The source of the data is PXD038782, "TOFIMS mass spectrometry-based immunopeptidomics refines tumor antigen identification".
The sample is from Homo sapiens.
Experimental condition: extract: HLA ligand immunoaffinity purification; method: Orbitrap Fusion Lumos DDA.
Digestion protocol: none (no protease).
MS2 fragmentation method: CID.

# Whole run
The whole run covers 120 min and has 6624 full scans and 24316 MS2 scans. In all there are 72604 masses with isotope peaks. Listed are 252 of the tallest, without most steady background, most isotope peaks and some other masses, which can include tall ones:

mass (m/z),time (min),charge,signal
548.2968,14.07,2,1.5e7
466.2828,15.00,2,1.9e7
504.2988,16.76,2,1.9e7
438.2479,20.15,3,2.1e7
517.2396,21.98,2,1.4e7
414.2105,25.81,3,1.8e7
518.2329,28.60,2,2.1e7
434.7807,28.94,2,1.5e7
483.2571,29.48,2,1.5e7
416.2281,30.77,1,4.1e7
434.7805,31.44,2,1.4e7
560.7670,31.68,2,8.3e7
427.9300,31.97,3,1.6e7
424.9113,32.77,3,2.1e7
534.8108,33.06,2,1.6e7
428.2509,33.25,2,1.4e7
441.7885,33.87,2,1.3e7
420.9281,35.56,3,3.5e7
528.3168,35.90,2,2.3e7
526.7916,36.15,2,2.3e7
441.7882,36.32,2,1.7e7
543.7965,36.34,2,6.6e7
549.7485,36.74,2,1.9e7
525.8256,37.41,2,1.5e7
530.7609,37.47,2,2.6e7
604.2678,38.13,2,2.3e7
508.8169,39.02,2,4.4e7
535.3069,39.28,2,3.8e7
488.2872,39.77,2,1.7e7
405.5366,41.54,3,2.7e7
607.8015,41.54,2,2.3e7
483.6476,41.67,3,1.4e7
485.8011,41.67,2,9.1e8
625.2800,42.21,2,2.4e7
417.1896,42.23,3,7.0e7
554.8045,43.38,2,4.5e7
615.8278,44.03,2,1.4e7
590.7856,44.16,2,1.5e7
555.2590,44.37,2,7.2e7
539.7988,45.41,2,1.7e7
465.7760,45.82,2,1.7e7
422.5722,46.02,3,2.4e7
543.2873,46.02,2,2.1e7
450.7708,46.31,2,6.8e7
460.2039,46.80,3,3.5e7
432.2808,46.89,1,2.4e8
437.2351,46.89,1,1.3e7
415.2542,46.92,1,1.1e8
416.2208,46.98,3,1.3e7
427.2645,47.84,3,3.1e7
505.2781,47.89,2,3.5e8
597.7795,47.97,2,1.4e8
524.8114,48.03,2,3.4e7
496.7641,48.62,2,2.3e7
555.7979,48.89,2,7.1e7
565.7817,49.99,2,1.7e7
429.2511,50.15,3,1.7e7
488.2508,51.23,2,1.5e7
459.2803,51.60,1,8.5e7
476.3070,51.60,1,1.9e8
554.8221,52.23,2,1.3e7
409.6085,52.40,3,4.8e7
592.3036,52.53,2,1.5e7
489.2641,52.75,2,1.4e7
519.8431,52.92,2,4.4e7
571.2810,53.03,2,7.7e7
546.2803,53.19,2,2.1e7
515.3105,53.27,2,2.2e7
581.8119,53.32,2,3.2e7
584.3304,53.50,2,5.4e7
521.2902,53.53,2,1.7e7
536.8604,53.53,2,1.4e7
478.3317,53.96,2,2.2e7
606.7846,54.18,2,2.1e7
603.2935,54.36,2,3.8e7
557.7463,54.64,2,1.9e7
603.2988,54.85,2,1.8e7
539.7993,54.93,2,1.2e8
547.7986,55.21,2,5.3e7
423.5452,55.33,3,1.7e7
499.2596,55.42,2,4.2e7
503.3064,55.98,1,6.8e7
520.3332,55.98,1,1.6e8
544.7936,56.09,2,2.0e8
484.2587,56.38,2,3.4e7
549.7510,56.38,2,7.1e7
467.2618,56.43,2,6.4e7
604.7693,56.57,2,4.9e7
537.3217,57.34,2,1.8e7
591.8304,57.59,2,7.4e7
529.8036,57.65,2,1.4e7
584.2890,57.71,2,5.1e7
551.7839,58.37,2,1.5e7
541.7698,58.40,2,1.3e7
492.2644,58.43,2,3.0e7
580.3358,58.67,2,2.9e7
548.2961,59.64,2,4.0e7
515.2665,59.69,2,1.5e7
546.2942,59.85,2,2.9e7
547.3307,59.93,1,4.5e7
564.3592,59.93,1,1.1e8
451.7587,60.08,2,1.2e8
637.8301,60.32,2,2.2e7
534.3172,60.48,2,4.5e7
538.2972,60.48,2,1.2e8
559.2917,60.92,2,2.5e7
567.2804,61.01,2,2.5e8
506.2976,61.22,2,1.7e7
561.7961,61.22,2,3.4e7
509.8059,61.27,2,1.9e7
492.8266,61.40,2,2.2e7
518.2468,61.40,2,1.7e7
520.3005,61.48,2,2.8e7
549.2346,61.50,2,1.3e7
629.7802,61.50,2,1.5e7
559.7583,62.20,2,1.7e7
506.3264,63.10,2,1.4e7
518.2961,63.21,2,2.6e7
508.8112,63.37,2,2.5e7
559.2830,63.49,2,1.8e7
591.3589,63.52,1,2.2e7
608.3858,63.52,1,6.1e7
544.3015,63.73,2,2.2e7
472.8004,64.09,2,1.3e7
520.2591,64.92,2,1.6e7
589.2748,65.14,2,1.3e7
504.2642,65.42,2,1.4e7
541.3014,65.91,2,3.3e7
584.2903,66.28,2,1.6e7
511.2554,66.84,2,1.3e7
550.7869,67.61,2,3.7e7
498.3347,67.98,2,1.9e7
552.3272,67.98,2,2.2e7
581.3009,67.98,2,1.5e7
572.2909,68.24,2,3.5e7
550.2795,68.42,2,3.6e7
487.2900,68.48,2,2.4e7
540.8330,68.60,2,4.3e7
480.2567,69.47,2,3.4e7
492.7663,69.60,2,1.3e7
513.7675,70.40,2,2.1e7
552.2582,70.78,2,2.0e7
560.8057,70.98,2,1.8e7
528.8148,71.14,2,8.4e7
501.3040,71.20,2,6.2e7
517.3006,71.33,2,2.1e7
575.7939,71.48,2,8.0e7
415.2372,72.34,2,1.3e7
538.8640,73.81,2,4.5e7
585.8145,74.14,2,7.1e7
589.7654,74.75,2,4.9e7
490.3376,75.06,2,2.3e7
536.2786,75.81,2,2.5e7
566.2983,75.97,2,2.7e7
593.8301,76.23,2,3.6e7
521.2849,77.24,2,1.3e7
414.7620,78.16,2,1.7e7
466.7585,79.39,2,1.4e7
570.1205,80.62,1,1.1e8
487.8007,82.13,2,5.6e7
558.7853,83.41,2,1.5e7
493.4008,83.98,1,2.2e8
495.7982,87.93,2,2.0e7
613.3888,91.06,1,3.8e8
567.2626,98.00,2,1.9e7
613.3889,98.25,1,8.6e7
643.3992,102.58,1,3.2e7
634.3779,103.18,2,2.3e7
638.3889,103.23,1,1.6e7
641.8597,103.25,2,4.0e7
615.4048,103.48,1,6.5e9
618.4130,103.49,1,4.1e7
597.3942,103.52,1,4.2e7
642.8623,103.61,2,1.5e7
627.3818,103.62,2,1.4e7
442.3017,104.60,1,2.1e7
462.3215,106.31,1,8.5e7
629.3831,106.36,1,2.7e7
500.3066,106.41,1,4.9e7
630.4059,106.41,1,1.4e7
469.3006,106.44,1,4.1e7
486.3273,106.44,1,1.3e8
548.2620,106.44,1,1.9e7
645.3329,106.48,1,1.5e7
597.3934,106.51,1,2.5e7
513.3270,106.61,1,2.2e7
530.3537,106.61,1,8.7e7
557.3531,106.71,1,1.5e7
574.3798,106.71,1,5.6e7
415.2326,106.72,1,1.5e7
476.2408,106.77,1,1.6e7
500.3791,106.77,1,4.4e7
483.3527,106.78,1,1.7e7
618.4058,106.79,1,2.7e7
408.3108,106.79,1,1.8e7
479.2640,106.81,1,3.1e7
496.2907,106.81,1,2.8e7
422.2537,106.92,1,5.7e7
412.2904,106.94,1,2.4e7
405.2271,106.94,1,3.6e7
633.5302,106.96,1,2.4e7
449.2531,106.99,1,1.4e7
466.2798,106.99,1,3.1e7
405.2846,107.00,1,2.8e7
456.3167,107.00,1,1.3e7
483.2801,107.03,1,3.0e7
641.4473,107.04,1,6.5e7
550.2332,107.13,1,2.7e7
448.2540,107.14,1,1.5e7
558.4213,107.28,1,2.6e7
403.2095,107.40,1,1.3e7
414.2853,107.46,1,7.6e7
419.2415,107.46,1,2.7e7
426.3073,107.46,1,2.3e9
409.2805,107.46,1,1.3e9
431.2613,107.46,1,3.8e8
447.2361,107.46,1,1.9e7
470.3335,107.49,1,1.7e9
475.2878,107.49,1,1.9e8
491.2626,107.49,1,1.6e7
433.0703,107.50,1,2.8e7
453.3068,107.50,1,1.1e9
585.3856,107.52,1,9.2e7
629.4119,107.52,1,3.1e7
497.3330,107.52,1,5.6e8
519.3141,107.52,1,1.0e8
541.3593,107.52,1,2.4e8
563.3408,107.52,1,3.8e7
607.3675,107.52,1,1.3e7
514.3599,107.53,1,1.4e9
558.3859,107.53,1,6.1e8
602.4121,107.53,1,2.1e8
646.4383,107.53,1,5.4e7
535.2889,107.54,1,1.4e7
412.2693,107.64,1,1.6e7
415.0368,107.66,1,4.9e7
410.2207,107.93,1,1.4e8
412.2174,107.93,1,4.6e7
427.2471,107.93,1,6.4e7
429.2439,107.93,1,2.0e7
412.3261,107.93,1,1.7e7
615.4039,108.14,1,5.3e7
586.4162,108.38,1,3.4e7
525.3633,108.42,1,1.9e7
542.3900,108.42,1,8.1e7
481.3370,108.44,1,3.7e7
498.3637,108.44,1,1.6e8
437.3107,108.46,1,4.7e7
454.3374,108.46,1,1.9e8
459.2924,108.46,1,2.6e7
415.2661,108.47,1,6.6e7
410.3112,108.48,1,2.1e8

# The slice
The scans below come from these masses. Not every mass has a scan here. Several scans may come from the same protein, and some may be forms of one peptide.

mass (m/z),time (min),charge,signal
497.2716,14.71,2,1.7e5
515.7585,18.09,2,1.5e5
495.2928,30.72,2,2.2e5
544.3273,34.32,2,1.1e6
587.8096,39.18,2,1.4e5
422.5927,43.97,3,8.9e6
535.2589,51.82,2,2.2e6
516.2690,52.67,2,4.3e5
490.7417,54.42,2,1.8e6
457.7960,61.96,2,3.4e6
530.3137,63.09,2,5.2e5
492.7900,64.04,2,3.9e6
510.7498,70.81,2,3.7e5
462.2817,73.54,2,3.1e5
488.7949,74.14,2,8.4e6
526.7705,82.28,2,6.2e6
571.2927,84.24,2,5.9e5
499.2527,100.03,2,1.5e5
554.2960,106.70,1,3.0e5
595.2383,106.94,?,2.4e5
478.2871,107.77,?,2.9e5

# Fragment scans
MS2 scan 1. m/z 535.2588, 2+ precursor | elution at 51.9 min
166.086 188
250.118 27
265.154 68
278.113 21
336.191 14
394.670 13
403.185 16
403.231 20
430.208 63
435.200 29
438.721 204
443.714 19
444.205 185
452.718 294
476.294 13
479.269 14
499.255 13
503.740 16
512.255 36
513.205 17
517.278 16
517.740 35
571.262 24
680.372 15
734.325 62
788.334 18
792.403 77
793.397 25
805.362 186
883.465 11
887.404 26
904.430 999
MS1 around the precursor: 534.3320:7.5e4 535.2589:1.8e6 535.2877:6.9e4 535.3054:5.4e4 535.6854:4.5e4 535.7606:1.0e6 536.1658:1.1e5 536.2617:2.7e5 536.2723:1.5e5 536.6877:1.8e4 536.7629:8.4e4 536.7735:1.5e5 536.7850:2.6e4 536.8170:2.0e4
Proposed sequence: NYGHVYAVF (99%)
Protein: Isocitrate dehydrogenase [NAD] subunit gamma, mitochondrial (IDH3G, P51553)
Peak assignments: y1 166.086 | a2 250.118 | y2 265.154 | b2 278.113 | y3 336.191 | b7-NH3(2+) 394.670 | b7(2+) 403.185 | b8-H2O(2+) 443.714 | b8-NH3(2+) 444.205 | b8(2+) 452.718 | y4 499.255 | b5 571.262 | b6 734.325 | b7-NH3 788.334 | y7 792.403 | b7 805.362 | b8-NH3 887.404 | b8 904.430

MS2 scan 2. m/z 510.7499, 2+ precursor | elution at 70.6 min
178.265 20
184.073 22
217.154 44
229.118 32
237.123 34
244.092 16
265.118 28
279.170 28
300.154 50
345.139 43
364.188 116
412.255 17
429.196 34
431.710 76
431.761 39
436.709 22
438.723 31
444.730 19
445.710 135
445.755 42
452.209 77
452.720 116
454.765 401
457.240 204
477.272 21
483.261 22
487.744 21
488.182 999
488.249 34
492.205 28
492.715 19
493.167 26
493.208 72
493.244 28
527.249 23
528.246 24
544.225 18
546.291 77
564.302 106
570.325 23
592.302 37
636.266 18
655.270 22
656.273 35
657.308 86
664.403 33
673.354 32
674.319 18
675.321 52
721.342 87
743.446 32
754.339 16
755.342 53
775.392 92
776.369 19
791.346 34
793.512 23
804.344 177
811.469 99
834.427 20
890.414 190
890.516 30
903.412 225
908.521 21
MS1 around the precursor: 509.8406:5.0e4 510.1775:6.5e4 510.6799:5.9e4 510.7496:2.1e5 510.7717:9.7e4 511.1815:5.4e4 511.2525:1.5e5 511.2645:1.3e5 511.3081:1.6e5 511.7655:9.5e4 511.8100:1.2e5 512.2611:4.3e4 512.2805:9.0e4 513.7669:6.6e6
Proposed sequence: DAIEDLM[Oxidation]VV (99%)
Protein: DNA mismatch repair protein Msh6 (MSH6, P52701)
Peak assignments: y2 217.154 | b3 300.154 | y3 364.188 | b4 429.196 | y4 477.272 | b5 544.225 | y5 592.302 | b6 657.308 | y6 721.342 | b7 804.344 | y7 834.427 | b8 903.412

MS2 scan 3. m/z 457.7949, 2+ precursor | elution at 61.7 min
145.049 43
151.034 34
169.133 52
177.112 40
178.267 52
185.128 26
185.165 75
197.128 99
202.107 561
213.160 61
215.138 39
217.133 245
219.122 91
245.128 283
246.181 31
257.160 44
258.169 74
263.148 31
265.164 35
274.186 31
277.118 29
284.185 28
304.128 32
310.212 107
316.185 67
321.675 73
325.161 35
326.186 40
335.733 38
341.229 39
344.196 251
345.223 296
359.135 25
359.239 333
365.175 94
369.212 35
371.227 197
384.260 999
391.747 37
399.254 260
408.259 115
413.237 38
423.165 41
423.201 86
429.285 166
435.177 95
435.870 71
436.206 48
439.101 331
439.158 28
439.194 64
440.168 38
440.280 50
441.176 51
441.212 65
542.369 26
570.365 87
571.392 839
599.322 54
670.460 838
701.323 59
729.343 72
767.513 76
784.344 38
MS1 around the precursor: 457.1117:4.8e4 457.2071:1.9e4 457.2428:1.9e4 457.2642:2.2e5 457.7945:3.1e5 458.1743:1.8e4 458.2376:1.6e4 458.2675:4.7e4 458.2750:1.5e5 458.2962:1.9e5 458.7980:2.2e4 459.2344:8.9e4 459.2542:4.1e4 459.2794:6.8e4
Proposed sequence: FPVILARV (99%)
Protein: Leptin receptor gene-related protein (LEPROT, O15243)
Peak assignments: internal PV-CO 169.133 | internal LA 185.128 | internal VI-CO 185.165 | internal PV 197.128 | internal VI 213.160 | a2 217.133 | b2 245.128 | y2-NH3 257.160 | y2 274.186 | internal PVI 310.212 | b3-H2O 326.186 | y6(2+) 335.733 | internal LAR 341.229 | b3 344.196 | y3 345.223 | y7(2+) 384.260 | b7(2+) 399.254 | a5 542.369 | b5 570.365 | y5 571.392 | y6 670.460 | y7 767.513

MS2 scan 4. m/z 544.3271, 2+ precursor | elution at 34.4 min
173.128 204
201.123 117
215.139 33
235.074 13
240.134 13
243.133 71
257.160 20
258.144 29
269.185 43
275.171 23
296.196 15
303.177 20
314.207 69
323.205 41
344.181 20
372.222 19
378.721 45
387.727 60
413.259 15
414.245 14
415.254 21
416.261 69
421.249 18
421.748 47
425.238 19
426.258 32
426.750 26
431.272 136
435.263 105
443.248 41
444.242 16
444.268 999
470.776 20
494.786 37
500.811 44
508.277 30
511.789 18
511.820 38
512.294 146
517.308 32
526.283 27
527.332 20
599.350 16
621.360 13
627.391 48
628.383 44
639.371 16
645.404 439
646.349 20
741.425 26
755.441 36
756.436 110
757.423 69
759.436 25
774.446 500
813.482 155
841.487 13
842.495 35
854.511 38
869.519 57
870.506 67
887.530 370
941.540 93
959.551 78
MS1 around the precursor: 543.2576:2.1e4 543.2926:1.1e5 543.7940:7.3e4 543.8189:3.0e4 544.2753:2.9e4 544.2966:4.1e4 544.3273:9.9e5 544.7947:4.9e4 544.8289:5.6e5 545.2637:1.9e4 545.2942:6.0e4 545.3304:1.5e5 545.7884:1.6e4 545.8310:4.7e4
Proposed sequence: SIIETLRQK (99%)
Protein: Heat shock protein HSP 90-alpha (HSP90AA1, P07900)
Peak assignments: a2 173.128 | b2 201.123 | internal TL 215.139 | internal IE 243.133 | y2-H2O 257.160 | y2-NH3 258.144 | y2 275.171 | b3-H2O 296.196 | b3 314.207 | y5(2+) 323.205 | internal IET 344.181 | y6-H2O(2+) 378.721 | y6(2+) 387.727 | y3-H2O 413.259 | y3-NH3 414.245 | a4 415.254 | b4-H2O 425.238 | y3 431.272 | y7-H2O(2+) 435.263 | b4 443.248 | y7(2+) 444.268 | y8(2+) 500.811 | b5-H2O 526.283 | y4-NH3 527.332 | y5-H2O 627.391 | y5-NH3 628.383 | b6-H2O 639.371 | y5 645.404 | y6-H2O 756.436 | y6-NH3 757.423 | y6 774.446 | b7 813.482 | y7-H2O 869.519 | y7-NH3 870.506 | y7 887.530 | b8 941.540

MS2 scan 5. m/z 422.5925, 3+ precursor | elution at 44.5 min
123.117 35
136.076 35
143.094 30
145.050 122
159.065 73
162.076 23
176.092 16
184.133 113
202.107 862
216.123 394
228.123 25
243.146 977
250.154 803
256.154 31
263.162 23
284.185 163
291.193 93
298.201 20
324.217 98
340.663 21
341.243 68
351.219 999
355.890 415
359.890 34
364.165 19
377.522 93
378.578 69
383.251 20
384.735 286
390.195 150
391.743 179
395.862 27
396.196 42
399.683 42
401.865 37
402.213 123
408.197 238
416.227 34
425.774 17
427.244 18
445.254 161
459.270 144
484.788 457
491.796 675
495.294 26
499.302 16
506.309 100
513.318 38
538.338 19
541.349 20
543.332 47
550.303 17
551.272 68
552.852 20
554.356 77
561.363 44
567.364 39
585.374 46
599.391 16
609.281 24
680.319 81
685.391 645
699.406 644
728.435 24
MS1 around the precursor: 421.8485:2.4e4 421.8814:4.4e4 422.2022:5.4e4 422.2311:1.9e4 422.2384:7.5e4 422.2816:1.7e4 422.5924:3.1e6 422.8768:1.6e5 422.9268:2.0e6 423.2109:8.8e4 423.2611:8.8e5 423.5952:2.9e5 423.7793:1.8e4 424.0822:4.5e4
Proposed sequence: unknown

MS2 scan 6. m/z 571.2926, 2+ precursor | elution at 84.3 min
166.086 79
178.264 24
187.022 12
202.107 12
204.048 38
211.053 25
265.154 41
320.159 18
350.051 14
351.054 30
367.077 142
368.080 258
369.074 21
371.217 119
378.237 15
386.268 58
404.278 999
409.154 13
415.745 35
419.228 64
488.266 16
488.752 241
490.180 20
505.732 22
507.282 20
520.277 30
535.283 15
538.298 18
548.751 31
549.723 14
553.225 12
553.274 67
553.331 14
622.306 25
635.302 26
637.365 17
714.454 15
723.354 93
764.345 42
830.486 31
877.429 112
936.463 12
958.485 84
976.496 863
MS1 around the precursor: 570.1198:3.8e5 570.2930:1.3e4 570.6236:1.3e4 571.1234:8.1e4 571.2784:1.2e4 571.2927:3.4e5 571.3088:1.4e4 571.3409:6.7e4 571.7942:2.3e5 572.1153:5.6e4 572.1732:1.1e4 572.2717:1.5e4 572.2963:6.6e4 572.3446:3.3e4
Proposed sequence: TFAVTDELVF (99%)
Protein: Coiled-coil domain-containing protein 22 (CCDC22, O60826)
Peak assignments: y1 166.086 | y2 265.154 | b3 320.159 | y3 378.237 | b4 419.228 | y4 507.282 | b5 520.277 | y5 622.306 | b6 635.302 | y6 723.354 | b7 764.345 | b8 877.429 | b9-H2O 958.485 | b9 976.496

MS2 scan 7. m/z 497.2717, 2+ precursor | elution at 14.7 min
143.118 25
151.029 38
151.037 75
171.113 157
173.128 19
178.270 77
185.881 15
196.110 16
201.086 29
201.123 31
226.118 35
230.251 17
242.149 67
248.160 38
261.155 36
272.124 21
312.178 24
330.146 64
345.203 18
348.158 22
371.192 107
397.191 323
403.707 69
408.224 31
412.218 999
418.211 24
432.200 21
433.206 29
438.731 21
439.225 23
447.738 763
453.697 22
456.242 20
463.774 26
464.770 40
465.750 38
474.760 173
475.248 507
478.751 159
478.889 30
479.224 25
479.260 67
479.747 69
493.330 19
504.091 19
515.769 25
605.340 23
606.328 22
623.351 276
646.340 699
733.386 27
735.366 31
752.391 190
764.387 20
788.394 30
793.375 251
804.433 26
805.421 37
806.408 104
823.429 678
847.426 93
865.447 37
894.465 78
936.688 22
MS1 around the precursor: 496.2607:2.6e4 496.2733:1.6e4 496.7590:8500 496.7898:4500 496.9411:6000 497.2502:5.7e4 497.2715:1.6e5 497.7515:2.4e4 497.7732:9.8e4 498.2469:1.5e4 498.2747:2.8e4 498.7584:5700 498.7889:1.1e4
Proposed sequence: VAAEKSFNK (99%)
Protein: Pre-mRNA-splicing factor RBM22 (RBM22, Q9NW64)
Peak assignments: a2 143.118 | b2 171.113 | internal AE 201.086 | b3 242.149 | y2 261.155 | internal AAE 272.124 | y5(2+) 312.178 | b4 371.192 | y7-NH3(2+) 403.707 | y3 408.224 | y7(2+) 412.218 | y8-H2O(2+) 438.731 | y8-NH3(2+) 439.225 | y8(2+) 447.738 | y5-H2O 605.340 | y5-NH3 606.328 | y5 623.351 | b7 733.386 | y6-NH3 735.366 | y6 752.391 | y7-H2O 805.421 | y7-NH3 806.408 | y7 823.429 | b8 847.426 | y8 894.465

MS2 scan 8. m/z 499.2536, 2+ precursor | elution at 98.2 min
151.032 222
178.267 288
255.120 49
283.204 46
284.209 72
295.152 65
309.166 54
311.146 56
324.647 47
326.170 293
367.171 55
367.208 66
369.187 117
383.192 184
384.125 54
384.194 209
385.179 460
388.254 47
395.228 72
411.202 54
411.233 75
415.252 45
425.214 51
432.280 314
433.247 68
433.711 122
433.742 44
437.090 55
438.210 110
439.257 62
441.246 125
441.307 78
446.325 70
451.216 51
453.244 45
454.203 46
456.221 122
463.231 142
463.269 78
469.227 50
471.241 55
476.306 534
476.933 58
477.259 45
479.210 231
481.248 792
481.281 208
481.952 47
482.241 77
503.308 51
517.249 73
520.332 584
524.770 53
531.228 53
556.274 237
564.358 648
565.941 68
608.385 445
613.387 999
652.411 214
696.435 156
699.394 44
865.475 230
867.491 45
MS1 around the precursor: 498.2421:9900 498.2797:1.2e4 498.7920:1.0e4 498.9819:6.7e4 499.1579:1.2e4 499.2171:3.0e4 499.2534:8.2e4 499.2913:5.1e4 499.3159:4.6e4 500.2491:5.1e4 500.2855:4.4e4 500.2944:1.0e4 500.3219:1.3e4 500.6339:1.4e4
Proposed sequence: none found

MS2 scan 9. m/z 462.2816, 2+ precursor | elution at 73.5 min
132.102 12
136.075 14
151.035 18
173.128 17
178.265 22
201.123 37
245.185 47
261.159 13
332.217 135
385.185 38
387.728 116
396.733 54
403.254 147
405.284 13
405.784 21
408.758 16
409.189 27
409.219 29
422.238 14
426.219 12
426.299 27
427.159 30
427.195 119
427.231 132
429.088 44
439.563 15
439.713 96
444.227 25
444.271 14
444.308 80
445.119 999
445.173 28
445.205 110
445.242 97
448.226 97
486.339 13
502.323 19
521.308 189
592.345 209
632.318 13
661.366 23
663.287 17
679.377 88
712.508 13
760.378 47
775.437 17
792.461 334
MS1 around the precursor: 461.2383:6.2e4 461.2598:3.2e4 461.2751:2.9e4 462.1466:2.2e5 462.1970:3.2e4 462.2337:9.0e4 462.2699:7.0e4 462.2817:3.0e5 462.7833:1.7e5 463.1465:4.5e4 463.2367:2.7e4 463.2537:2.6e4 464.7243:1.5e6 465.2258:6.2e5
Proposed sequence: LPPNVASLI (99%)
Protein: Jerky protein homolog-like (JRKL, Q9Y4A0)
Peak assignments: y1 132.102 | y2 245.185 | y3 332.217 | y4 403.254 | b4 422.238 | y5 502.323 | b5 521.308 | b6 592.345 | b7-H2O 661.366 | b7 679.377 | b8-NH3 775.437 | b8 792.461

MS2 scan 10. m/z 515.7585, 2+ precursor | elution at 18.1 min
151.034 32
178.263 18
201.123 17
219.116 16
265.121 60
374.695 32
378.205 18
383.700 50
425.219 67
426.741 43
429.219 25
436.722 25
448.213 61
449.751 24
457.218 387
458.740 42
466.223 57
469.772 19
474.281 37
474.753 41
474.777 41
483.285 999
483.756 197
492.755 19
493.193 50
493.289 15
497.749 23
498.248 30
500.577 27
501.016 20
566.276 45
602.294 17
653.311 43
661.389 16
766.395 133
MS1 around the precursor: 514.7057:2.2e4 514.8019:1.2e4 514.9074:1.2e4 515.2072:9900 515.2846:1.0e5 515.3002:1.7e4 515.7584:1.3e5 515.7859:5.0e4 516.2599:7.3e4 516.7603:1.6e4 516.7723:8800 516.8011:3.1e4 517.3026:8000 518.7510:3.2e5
Proposed sequence: SANRHSLM[Oxidation]V (99%)
Protein: Transcription factor 4 (TCF4, P15884)
Peak assignments: y2-CH4SO 201.123 | y2 265.121 | b7-H2O(2+) 374.695 | y3 378.205 | b7(2+) 383.700 | b4 429.219 | y7(2+) 436.722 | b8-H2O(2+) 448.213 | b8(2+) 457.218 | p-CH4SO(2+) 483.756 | b5 566.276 | y5 602.294 | b6 653.311 | b7 766.395

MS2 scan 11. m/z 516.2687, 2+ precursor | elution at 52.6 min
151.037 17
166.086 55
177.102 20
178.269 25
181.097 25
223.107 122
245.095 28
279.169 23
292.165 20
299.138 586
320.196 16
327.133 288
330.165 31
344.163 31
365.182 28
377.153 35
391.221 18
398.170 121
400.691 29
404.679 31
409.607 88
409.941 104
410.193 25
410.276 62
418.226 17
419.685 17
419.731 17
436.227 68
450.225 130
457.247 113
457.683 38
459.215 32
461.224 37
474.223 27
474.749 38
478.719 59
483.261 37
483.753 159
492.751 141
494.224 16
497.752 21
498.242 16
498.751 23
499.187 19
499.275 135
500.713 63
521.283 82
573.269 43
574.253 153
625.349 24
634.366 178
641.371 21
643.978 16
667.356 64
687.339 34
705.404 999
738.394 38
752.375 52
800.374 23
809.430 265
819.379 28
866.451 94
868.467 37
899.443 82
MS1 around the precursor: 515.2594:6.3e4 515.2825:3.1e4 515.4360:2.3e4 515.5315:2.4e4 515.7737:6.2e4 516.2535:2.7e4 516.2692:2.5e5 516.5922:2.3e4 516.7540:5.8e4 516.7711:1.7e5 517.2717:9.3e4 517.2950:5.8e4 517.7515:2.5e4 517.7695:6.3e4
Proposed sequence: YYALRAAGF (99%)
Protein: Very long chain fatty acid elongase 6 (ELOVL6, Q9H5J4)
Peak assignments: y1 166.086 | y2 223.107 | a2 299.138 | b2 327.133 | y4 365.182 | b3 398.170 | y5 521.283 | y6 634.366 | b5 667.356 | y7 705.404 | b6 738.394 | b7 809.430 | b8 866.451 | y8 868.467

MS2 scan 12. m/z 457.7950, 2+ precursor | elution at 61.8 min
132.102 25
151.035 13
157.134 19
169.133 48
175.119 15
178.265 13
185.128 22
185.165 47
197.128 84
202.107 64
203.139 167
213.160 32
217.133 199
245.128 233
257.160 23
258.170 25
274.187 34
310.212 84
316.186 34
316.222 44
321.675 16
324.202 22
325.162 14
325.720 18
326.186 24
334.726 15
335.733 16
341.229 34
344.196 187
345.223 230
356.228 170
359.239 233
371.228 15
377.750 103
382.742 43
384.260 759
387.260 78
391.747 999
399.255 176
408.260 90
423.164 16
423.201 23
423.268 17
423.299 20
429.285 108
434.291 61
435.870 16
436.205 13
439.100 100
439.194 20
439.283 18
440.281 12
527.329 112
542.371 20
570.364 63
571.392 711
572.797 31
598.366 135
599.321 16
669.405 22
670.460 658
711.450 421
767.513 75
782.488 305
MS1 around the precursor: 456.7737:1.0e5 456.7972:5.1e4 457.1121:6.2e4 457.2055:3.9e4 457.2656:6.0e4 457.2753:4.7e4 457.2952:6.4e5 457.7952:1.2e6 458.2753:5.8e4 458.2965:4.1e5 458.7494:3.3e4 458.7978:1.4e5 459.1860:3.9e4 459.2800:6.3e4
Same precursor as scan 3 and at about the same time. Shared peaks include scan 3's b7(2+), y2, y3, y5, y6, y6(2+), y7 and y7(2+).
Proposed sequence: FPVILARV (99%)
Protein: Leptin receptor gene-related protein (LEPROT, O15243)
Peak assignments: internal LA-CO 157.134 | internal PV-CO 169.133 | internal LA 185.128 | internal VI-CO 185.165 | internal PV 197.128 | internal VI 213.160 | a2 217.133 | b2 245.128 | y2-NH3 257.160 | y2 274.187 | internal PVI 310.212 | b3-H2O 326.186 | y6(2+) 335.733 | internal LAR 341.229 | b3 344.196 | y3 345.223 | y7(2+) 384.260 | b7(2+) 399.255 | internal PVIL 423.299 | a5 542.371 | b5 570.364 | y5 571.392 | y6 670.460 | y7 767.513
Probably mixed in: RSLGLALAL/2 at m/z 457.30, with y1 132.102 | y2 203.139 | y3 316.222 | y4 387.260 | b5 527.329 | b6 598.366 | b7 711.450 | b8 782.488

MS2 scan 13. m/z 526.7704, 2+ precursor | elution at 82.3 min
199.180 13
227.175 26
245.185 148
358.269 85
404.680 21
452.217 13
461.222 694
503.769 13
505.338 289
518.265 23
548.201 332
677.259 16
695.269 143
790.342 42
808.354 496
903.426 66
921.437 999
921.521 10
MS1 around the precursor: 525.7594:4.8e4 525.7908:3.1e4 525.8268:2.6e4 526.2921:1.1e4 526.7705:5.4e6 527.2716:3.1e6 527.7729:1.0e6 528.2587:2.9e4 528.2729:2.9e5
Proposed sequence: SPM[Oxidation]DTFLLI (99%)
Protein: Leukocyte immunoglobulin-like receptor subfamily B member 4 (LILRB4, Q8NHJ6)
Peak assignments: y2-H2O 227.175 | y2 245.185 | y3 358.269 | y4 505.338 | b5 548.201 | b6-H2O 677.259 | b6 695.269 | b7-H2O 790.342 | b7 808.354 | b8-H2O 903.426 | b8 921.437

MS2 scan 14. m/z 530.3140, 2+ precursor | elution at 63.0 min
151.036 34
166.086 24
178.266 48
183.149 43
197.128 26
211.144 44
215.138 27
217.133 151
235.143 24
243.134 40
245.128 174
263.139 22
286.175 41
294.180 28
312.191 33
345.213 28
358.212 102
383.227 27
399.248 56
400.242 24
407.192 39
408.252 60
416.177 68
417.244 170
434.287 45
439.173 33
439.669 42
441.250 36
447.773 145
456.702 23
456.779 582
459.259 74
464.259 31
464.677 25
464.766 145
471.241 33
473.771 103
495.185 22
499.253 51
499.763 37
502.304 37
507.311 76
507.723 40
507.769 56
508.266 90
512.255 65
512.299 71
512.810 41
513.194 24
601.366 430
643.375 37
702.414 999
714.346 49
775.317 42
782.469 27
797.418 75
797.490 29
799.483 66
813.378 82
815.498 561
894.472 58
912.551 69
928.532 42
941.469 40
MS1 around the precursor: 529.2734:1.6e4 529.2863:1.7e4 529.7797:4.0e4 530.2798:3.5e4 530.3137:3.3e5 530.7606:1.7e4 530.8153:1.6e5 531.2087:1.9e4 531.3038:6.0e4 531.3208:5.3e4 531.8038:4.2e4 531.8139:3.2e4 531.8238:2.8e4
Proposed sequence: FPITAIREI (60%); or FPITALREI (35%)
These differ only by I and L, which have the same mass.
Protein: Cyclin-dependent kinase 13 (CDK13, Q14004) (or a close relative)
Peak assignments, taking the likeliest candidate: internal PI-CO 183.149 | internal IT-H2O 197.128 | internal PI 211.144 | internal IT 215.138 | a2 217.133 | y2-H2O 243.134 | b2 245.128 | internal ITA 286.175 | internal PIT-H2O 294.180 | internal PIT 312.191 | b3 358.212 | internal PITA 383.227 | y7-H2O(2+) 399.248 | b7(2+) 400.242 | y7(2+) 408.252 | y3 417.244 | b4-H2O 441.250 | y8-H2O(2+) 447.773 | y8(2+) 456.779 | b4 459.259 | b8(2+) 464.766 | y5 601.366 | b6 643.375 | y6 702.414 | y7-H2O 797.490 | b7 799.483 | y7 815.498 | y8 912.551 | b8 928.532

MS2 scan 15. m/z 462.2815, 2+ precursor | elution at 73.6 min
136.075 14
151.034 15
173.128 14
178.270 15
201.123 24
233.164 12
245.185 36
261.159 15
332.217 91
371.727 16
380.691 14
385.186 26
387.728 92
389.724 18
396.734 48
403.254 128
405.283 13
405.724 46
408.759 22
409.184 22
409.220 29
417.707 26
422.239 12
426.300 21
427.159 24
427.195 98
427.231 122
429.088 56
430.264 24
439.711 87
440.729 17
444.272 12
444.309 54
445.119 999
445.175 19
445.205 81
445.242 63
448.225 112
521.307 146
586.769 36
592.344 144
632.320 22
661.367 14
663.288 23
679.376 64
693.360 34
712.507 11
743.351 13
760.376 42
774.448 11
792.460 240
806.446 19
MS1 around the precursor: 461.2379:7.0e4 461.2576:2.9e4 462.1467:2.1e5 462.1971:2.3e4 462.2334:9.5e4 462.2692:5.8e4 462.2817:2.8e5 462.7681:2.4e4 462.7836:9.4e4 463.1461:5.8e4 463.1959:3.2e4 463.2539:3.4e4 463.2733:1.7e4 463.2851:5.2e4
The same precursor as scan 9 and at about the same time. Shared peaks include scan 9's b4, b5, b6, b7, b8, y2, y3 and y4.
Proposed sequence: LPPNVASLI (99%)
Protein: Jerky protein homolog-like (JRKL, Q9Y4A0)
Peak assignments: y2 245.185 | y3 332.217 | y4 403.254 | b4 422.239 | b5 521.307 | b6 592.344 | b7-H2O 661.367 | b7 679.376 | b8-H2O 774.448 | b8 792.460

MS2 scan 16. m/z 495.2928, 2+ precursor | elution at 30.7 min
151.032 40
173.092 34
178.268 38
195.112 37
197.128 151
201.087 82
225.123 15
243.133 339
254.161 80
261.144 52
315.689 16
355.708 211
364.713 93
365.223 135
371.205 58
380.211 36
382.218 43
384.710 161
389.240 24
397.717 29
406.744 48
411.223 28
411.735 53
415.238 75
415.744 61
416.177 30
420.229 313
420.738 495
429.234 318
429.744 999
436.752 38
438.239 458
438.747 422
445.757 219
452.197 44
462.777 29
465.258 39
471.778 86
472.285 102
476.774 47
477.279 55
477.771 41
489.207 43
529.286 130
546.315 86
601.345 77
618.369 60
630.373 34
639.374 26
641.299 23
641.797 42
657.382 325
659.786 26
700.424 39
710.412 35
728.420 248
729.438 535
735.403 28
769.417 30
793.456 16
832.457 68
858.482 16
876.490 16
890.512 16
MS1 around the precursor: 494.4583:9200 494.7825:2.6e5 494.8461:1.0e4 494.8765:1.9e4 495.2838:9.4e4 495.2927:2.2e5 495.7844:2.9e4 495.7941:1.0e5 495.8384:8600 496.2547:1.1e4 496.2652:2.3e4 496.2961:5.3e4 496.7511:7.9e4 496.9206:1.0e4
Proposed sequence: VPRTFKEI (99%)
Protein: Transcription initiation factor IIB (GTF2B, Q00403)
Peak assignments: b2 197.128 | y2-H2O 243.133 | y2 261.144 | b6(2+) 365.223 | y3 389.240 | b7-H2O(2+) 420.738 | b7(2+) 429.744 | y7-H2O(2+) 436.752 | y7(2+) 445.757 | b5 601.345 | internal PRTFK 630.373 | b6 729.438 | y6 793.456 | b7 858.482 | y7 890.512
Probably mixed in: RPGAFKAEL/2 at m/z 494.78, with b2 254.161 | b4 382.218 | b5 529.286 | b6 657.382 | b7 728.420 | y7 735.403 | y8 832.457

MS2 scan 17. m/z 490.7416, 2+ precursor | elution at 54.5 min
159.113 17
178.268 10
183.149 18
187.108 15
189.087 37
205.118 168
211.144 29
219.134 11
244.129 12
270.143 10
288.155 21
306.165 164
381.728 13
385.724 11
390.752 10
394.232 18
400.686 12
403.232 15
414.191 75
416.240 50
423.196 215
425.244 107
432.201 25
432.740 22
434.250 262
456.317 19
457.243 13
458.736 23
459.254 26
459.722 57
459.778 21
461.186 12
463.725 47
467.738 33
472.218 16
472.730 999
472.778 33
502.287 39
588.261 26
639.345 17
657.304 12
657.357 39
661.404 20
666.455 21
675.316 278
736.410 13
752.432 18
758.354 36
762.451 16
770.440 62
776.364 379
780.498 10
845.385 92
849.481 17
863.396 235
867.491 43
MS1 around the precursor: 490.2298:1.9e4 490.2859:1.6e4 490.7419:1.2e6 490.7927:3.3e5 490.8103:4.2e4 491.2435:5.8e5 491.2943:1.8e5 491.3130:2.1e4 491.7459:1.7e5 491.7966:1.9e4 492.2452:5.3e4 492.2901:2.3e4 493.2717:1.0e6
Proposed sequence: FPM[Oxidation]SPVTSV (99%)
Protein: Leukocyte immunoglobulin-like receptor subfamily B member 4 (LILRB4, Q8NHJ6)
Peak assignments: y2-H2O 187.108 | y2 205.118 | y3-H2O 288.155 | y3 306.165 | b4-H2O 461.186 | y5 502.287 | b6-H2O 657.304 | b6 675.316 | b7-H2O 758.354 | b7 776.364 | b8-H2O 845.385 | b8 863.396

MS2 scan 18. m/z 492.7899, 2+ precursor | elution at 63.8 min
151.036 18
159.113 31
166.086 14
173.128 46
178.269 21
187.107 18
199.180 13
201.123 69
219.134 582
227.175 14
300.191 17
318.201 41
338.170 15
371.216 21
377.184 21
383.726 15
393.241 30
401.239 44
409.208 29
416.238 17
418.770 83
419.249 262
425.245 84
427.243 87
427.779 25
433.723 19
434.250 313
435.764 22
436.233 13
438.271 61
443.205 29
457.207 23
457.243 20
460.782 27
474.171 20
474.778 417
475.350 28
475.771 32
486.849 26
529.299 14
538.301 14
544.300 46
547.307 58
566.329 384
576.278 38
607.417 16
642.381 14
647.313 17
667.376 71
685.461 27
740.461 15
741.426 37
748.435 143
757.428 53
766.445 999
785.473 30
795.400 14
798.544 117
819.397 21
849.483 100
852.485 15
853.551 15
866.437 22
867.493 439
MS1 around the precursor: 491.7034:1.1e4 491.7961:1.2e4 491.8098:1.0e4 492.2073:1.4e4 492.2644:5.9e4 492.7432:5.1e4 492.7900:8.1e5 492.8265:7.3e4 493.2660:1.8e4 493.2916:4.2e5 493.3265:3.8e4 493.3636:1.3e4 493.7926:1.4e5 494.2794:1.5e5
Proposed sequence: LPNLQTVTV (98%)
Protein: Transcription factor Sp3 (SP3, Q02447)
Peak assignments: y2-H2O 201.123 | y2 219.134 | y3-H2O 300.191 | y3 318.201 | y4-H2O 401.239 | y4 419.249 | b4 438.271 | internal NLQT 457.243 | y5-H2O 529.299 | y5 547.307 | b5 566.329 | y6-H2O 642.381 | b6 667.376 | b7-H2O 748.435 | b7 766.445 | b8-H2O 849.483 | b8 867.493

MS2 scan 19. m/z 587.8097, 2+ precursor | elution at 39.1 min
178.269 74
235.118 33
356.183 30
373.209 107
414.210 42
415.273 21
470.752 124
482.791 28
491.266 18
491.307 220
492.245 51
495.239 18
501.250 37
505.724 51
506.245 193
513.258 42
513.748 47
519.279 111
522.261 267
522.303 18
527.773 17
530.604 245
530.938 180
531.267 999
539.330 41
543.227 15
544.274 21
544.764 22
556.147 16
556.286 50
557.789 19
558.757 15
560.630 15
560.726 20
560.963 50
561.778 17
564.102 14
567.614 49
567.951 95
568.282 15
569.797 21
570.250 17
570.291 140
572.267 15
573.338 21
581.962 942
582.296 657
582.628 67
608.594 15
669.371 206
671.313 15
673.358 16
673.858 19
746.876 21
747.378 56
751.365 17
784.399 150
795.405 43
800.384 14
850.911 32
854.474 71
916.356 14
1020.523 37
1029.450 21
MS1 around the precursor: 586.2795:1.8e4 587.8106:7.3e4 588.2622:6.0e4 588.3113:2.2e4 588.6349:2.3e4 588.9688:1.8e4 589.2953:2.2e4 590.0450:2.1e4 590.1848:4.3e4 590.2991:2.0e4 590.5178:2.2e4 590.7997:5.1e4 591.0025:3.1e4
Proposed sequence: HPRDFFSRL (99%)
Protein: AT-rich interactive domain-containing protein 5A (ARID5A, Q03989)
Peak assignments: b2 235.118 | b3-H2O 373.209 | y7(2+) 470.752 | b4 506.245 | b8-H2O(2+) 513.258 | b8-NH3(2+) 513.748 | y8(2+) 519.279 | b8(2+) 522.261 | y4 522.303 | y5 669.371 | y6 784.399 | b6 800.384 | y8-NH3 1020.523

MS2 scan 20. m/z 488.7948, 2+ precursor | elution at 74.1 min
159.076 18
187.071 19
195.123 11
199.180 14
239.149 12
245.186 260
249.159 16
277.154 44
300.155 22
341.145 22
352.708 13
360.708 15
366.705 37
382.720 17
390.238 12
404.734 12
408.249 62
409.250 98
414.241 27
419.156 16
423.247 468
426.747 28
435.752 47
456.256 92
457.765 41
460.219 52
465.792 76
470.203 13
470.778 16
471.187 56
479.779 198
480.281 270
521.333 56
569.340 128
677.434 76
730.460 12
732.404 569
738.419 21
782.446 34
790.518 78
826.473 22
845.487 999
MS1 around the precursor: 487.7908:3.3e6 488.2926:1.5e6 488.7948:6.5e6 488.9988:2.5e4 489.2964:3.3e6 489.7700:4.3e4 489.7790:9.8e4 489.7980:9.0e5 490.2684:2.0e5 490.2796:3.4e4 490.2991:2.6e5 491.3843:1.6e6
Proposed sequence: DALRLYLI (99%)
Protein: Isoleucine--tRNA ligase, cytoplasmic (IARS1, P41252)
Peak assignments: a2 159.076 | b2 187.071 | y2 245.186 | internal LY-CO 249.159 | internal LY 277.154 | b3 300.155 | b6(2+) 366.705 | y3-H2O 390.238 | y3 408.249 | b7-H2O(2+) 414.241 | b7(2+) 423.247 | b4 456.256 | p-NH3(2+) 480.281 | y4 521.333 | b5 569.340 | y5 677.434 | b6 732.404 | y6 790.518 | b7 845.487

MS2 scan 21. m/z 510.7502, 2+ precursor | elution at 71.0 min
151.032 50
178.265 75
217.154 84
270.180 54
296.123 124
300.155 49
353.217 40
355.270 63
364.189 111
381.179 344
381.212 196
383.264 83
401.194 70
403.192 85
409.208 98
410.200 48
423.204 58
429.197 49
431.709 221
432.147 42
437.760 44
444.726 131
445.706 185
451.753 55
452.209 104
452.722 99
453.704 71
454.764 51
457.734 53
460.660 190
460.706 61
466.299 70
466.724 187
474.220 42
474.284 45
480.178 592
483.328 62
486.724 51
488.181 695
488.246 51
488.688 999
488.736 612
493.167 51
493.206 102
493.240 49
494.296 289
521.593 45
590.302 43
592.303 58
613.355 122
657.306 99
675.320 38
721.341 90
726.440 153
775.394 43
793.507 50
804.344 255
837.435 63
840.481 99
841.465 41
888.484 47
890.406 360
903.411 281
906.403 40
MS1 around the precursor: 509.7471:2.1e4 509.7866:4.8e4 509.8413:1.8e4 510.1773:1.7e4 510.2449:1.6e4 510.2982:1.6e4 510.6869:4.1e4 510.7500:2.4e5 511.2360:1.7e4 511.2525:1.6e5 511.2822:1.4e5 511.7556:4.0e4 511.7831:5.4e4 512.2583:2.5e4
The same precursor as scan 2 and at about the same time. The peaks in common include scan 2's b4, b6, b7, b8, y2, y3, y5 and y6.
Proposed sequence: DAIEDLM[Oxidation]VV (90%)
Protein: DNA mismatch repair protein Msh6 (MSH6, P52701)
Peak assignments: y2 217.154 | b3 300.155 | y3 364.189 | b4 429.197 | y5 592.303 | b6 657.306 | y6 721.341 | b7 804.344 | y8-CH4SO 841.465 | b8 903.411

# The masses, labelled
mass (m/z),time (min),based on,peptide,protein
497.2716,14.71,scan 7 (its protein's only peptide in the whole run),VAAEKSFNK,RBM22 (rests on one peptide)
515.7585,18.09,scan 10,SANRHSLM[Oxidation]V,TCF4
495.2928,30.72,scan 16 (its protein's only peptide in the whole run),VPRTFKEI,GTF2B (rests on one peptide)
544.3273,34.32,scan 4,SIIETLRQK,HSP90AA1
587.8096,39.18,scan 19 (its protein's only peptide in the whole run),HPRDFFSRL,ARID5A (rests on one peptide)
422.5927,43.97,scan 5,unknown,-
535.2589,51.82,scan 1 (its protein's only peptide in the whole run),NYGHVYAVF,IDH3G (rests on one peptide)
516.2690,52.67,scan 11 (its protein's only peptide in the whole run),YYALRAAGF,ELOVL6 (rests on one peptide)
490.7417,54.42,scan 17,FPM[Oxidation]SPVTSV,LILRB4
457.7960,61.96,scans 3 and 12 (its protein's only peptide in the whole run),FPVILARV,LEPROT (rests on one peptide)
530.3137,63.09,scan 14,FPITAIREI (I or L uncertain),CDK13 (or a close relative)
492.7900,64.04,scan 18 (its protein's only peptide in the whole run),LPNLQTVTV,SP3 (rests on one peptide)
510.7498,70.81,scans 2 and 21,DAIEDLM[Oxidation]VV,MSH6
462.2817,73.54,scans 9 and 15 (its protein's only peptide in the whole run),LPPNVASLI,JRKL (rests on one peptide)
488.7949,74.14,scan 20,DALRLYLI,IARS1
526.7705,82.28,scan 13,SPM[Oxidation]DTFLLI,LILRB4
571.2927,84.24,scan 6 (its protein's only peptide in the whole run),TFAVTDELVF,CCDC22 (rests on one peptide)
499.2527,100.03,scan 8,unknown,-
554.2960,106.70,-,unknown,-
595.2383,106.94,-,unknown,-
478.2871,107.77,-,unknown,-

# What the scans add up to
- Scans 13 and 17: 2 peptides of Leukocyte immunoglobulin-like receptor subfamily B member 4 (LILRB4, Q8NHJ6). These scans cover residues 148-156 and 180-188 of its 448 residues.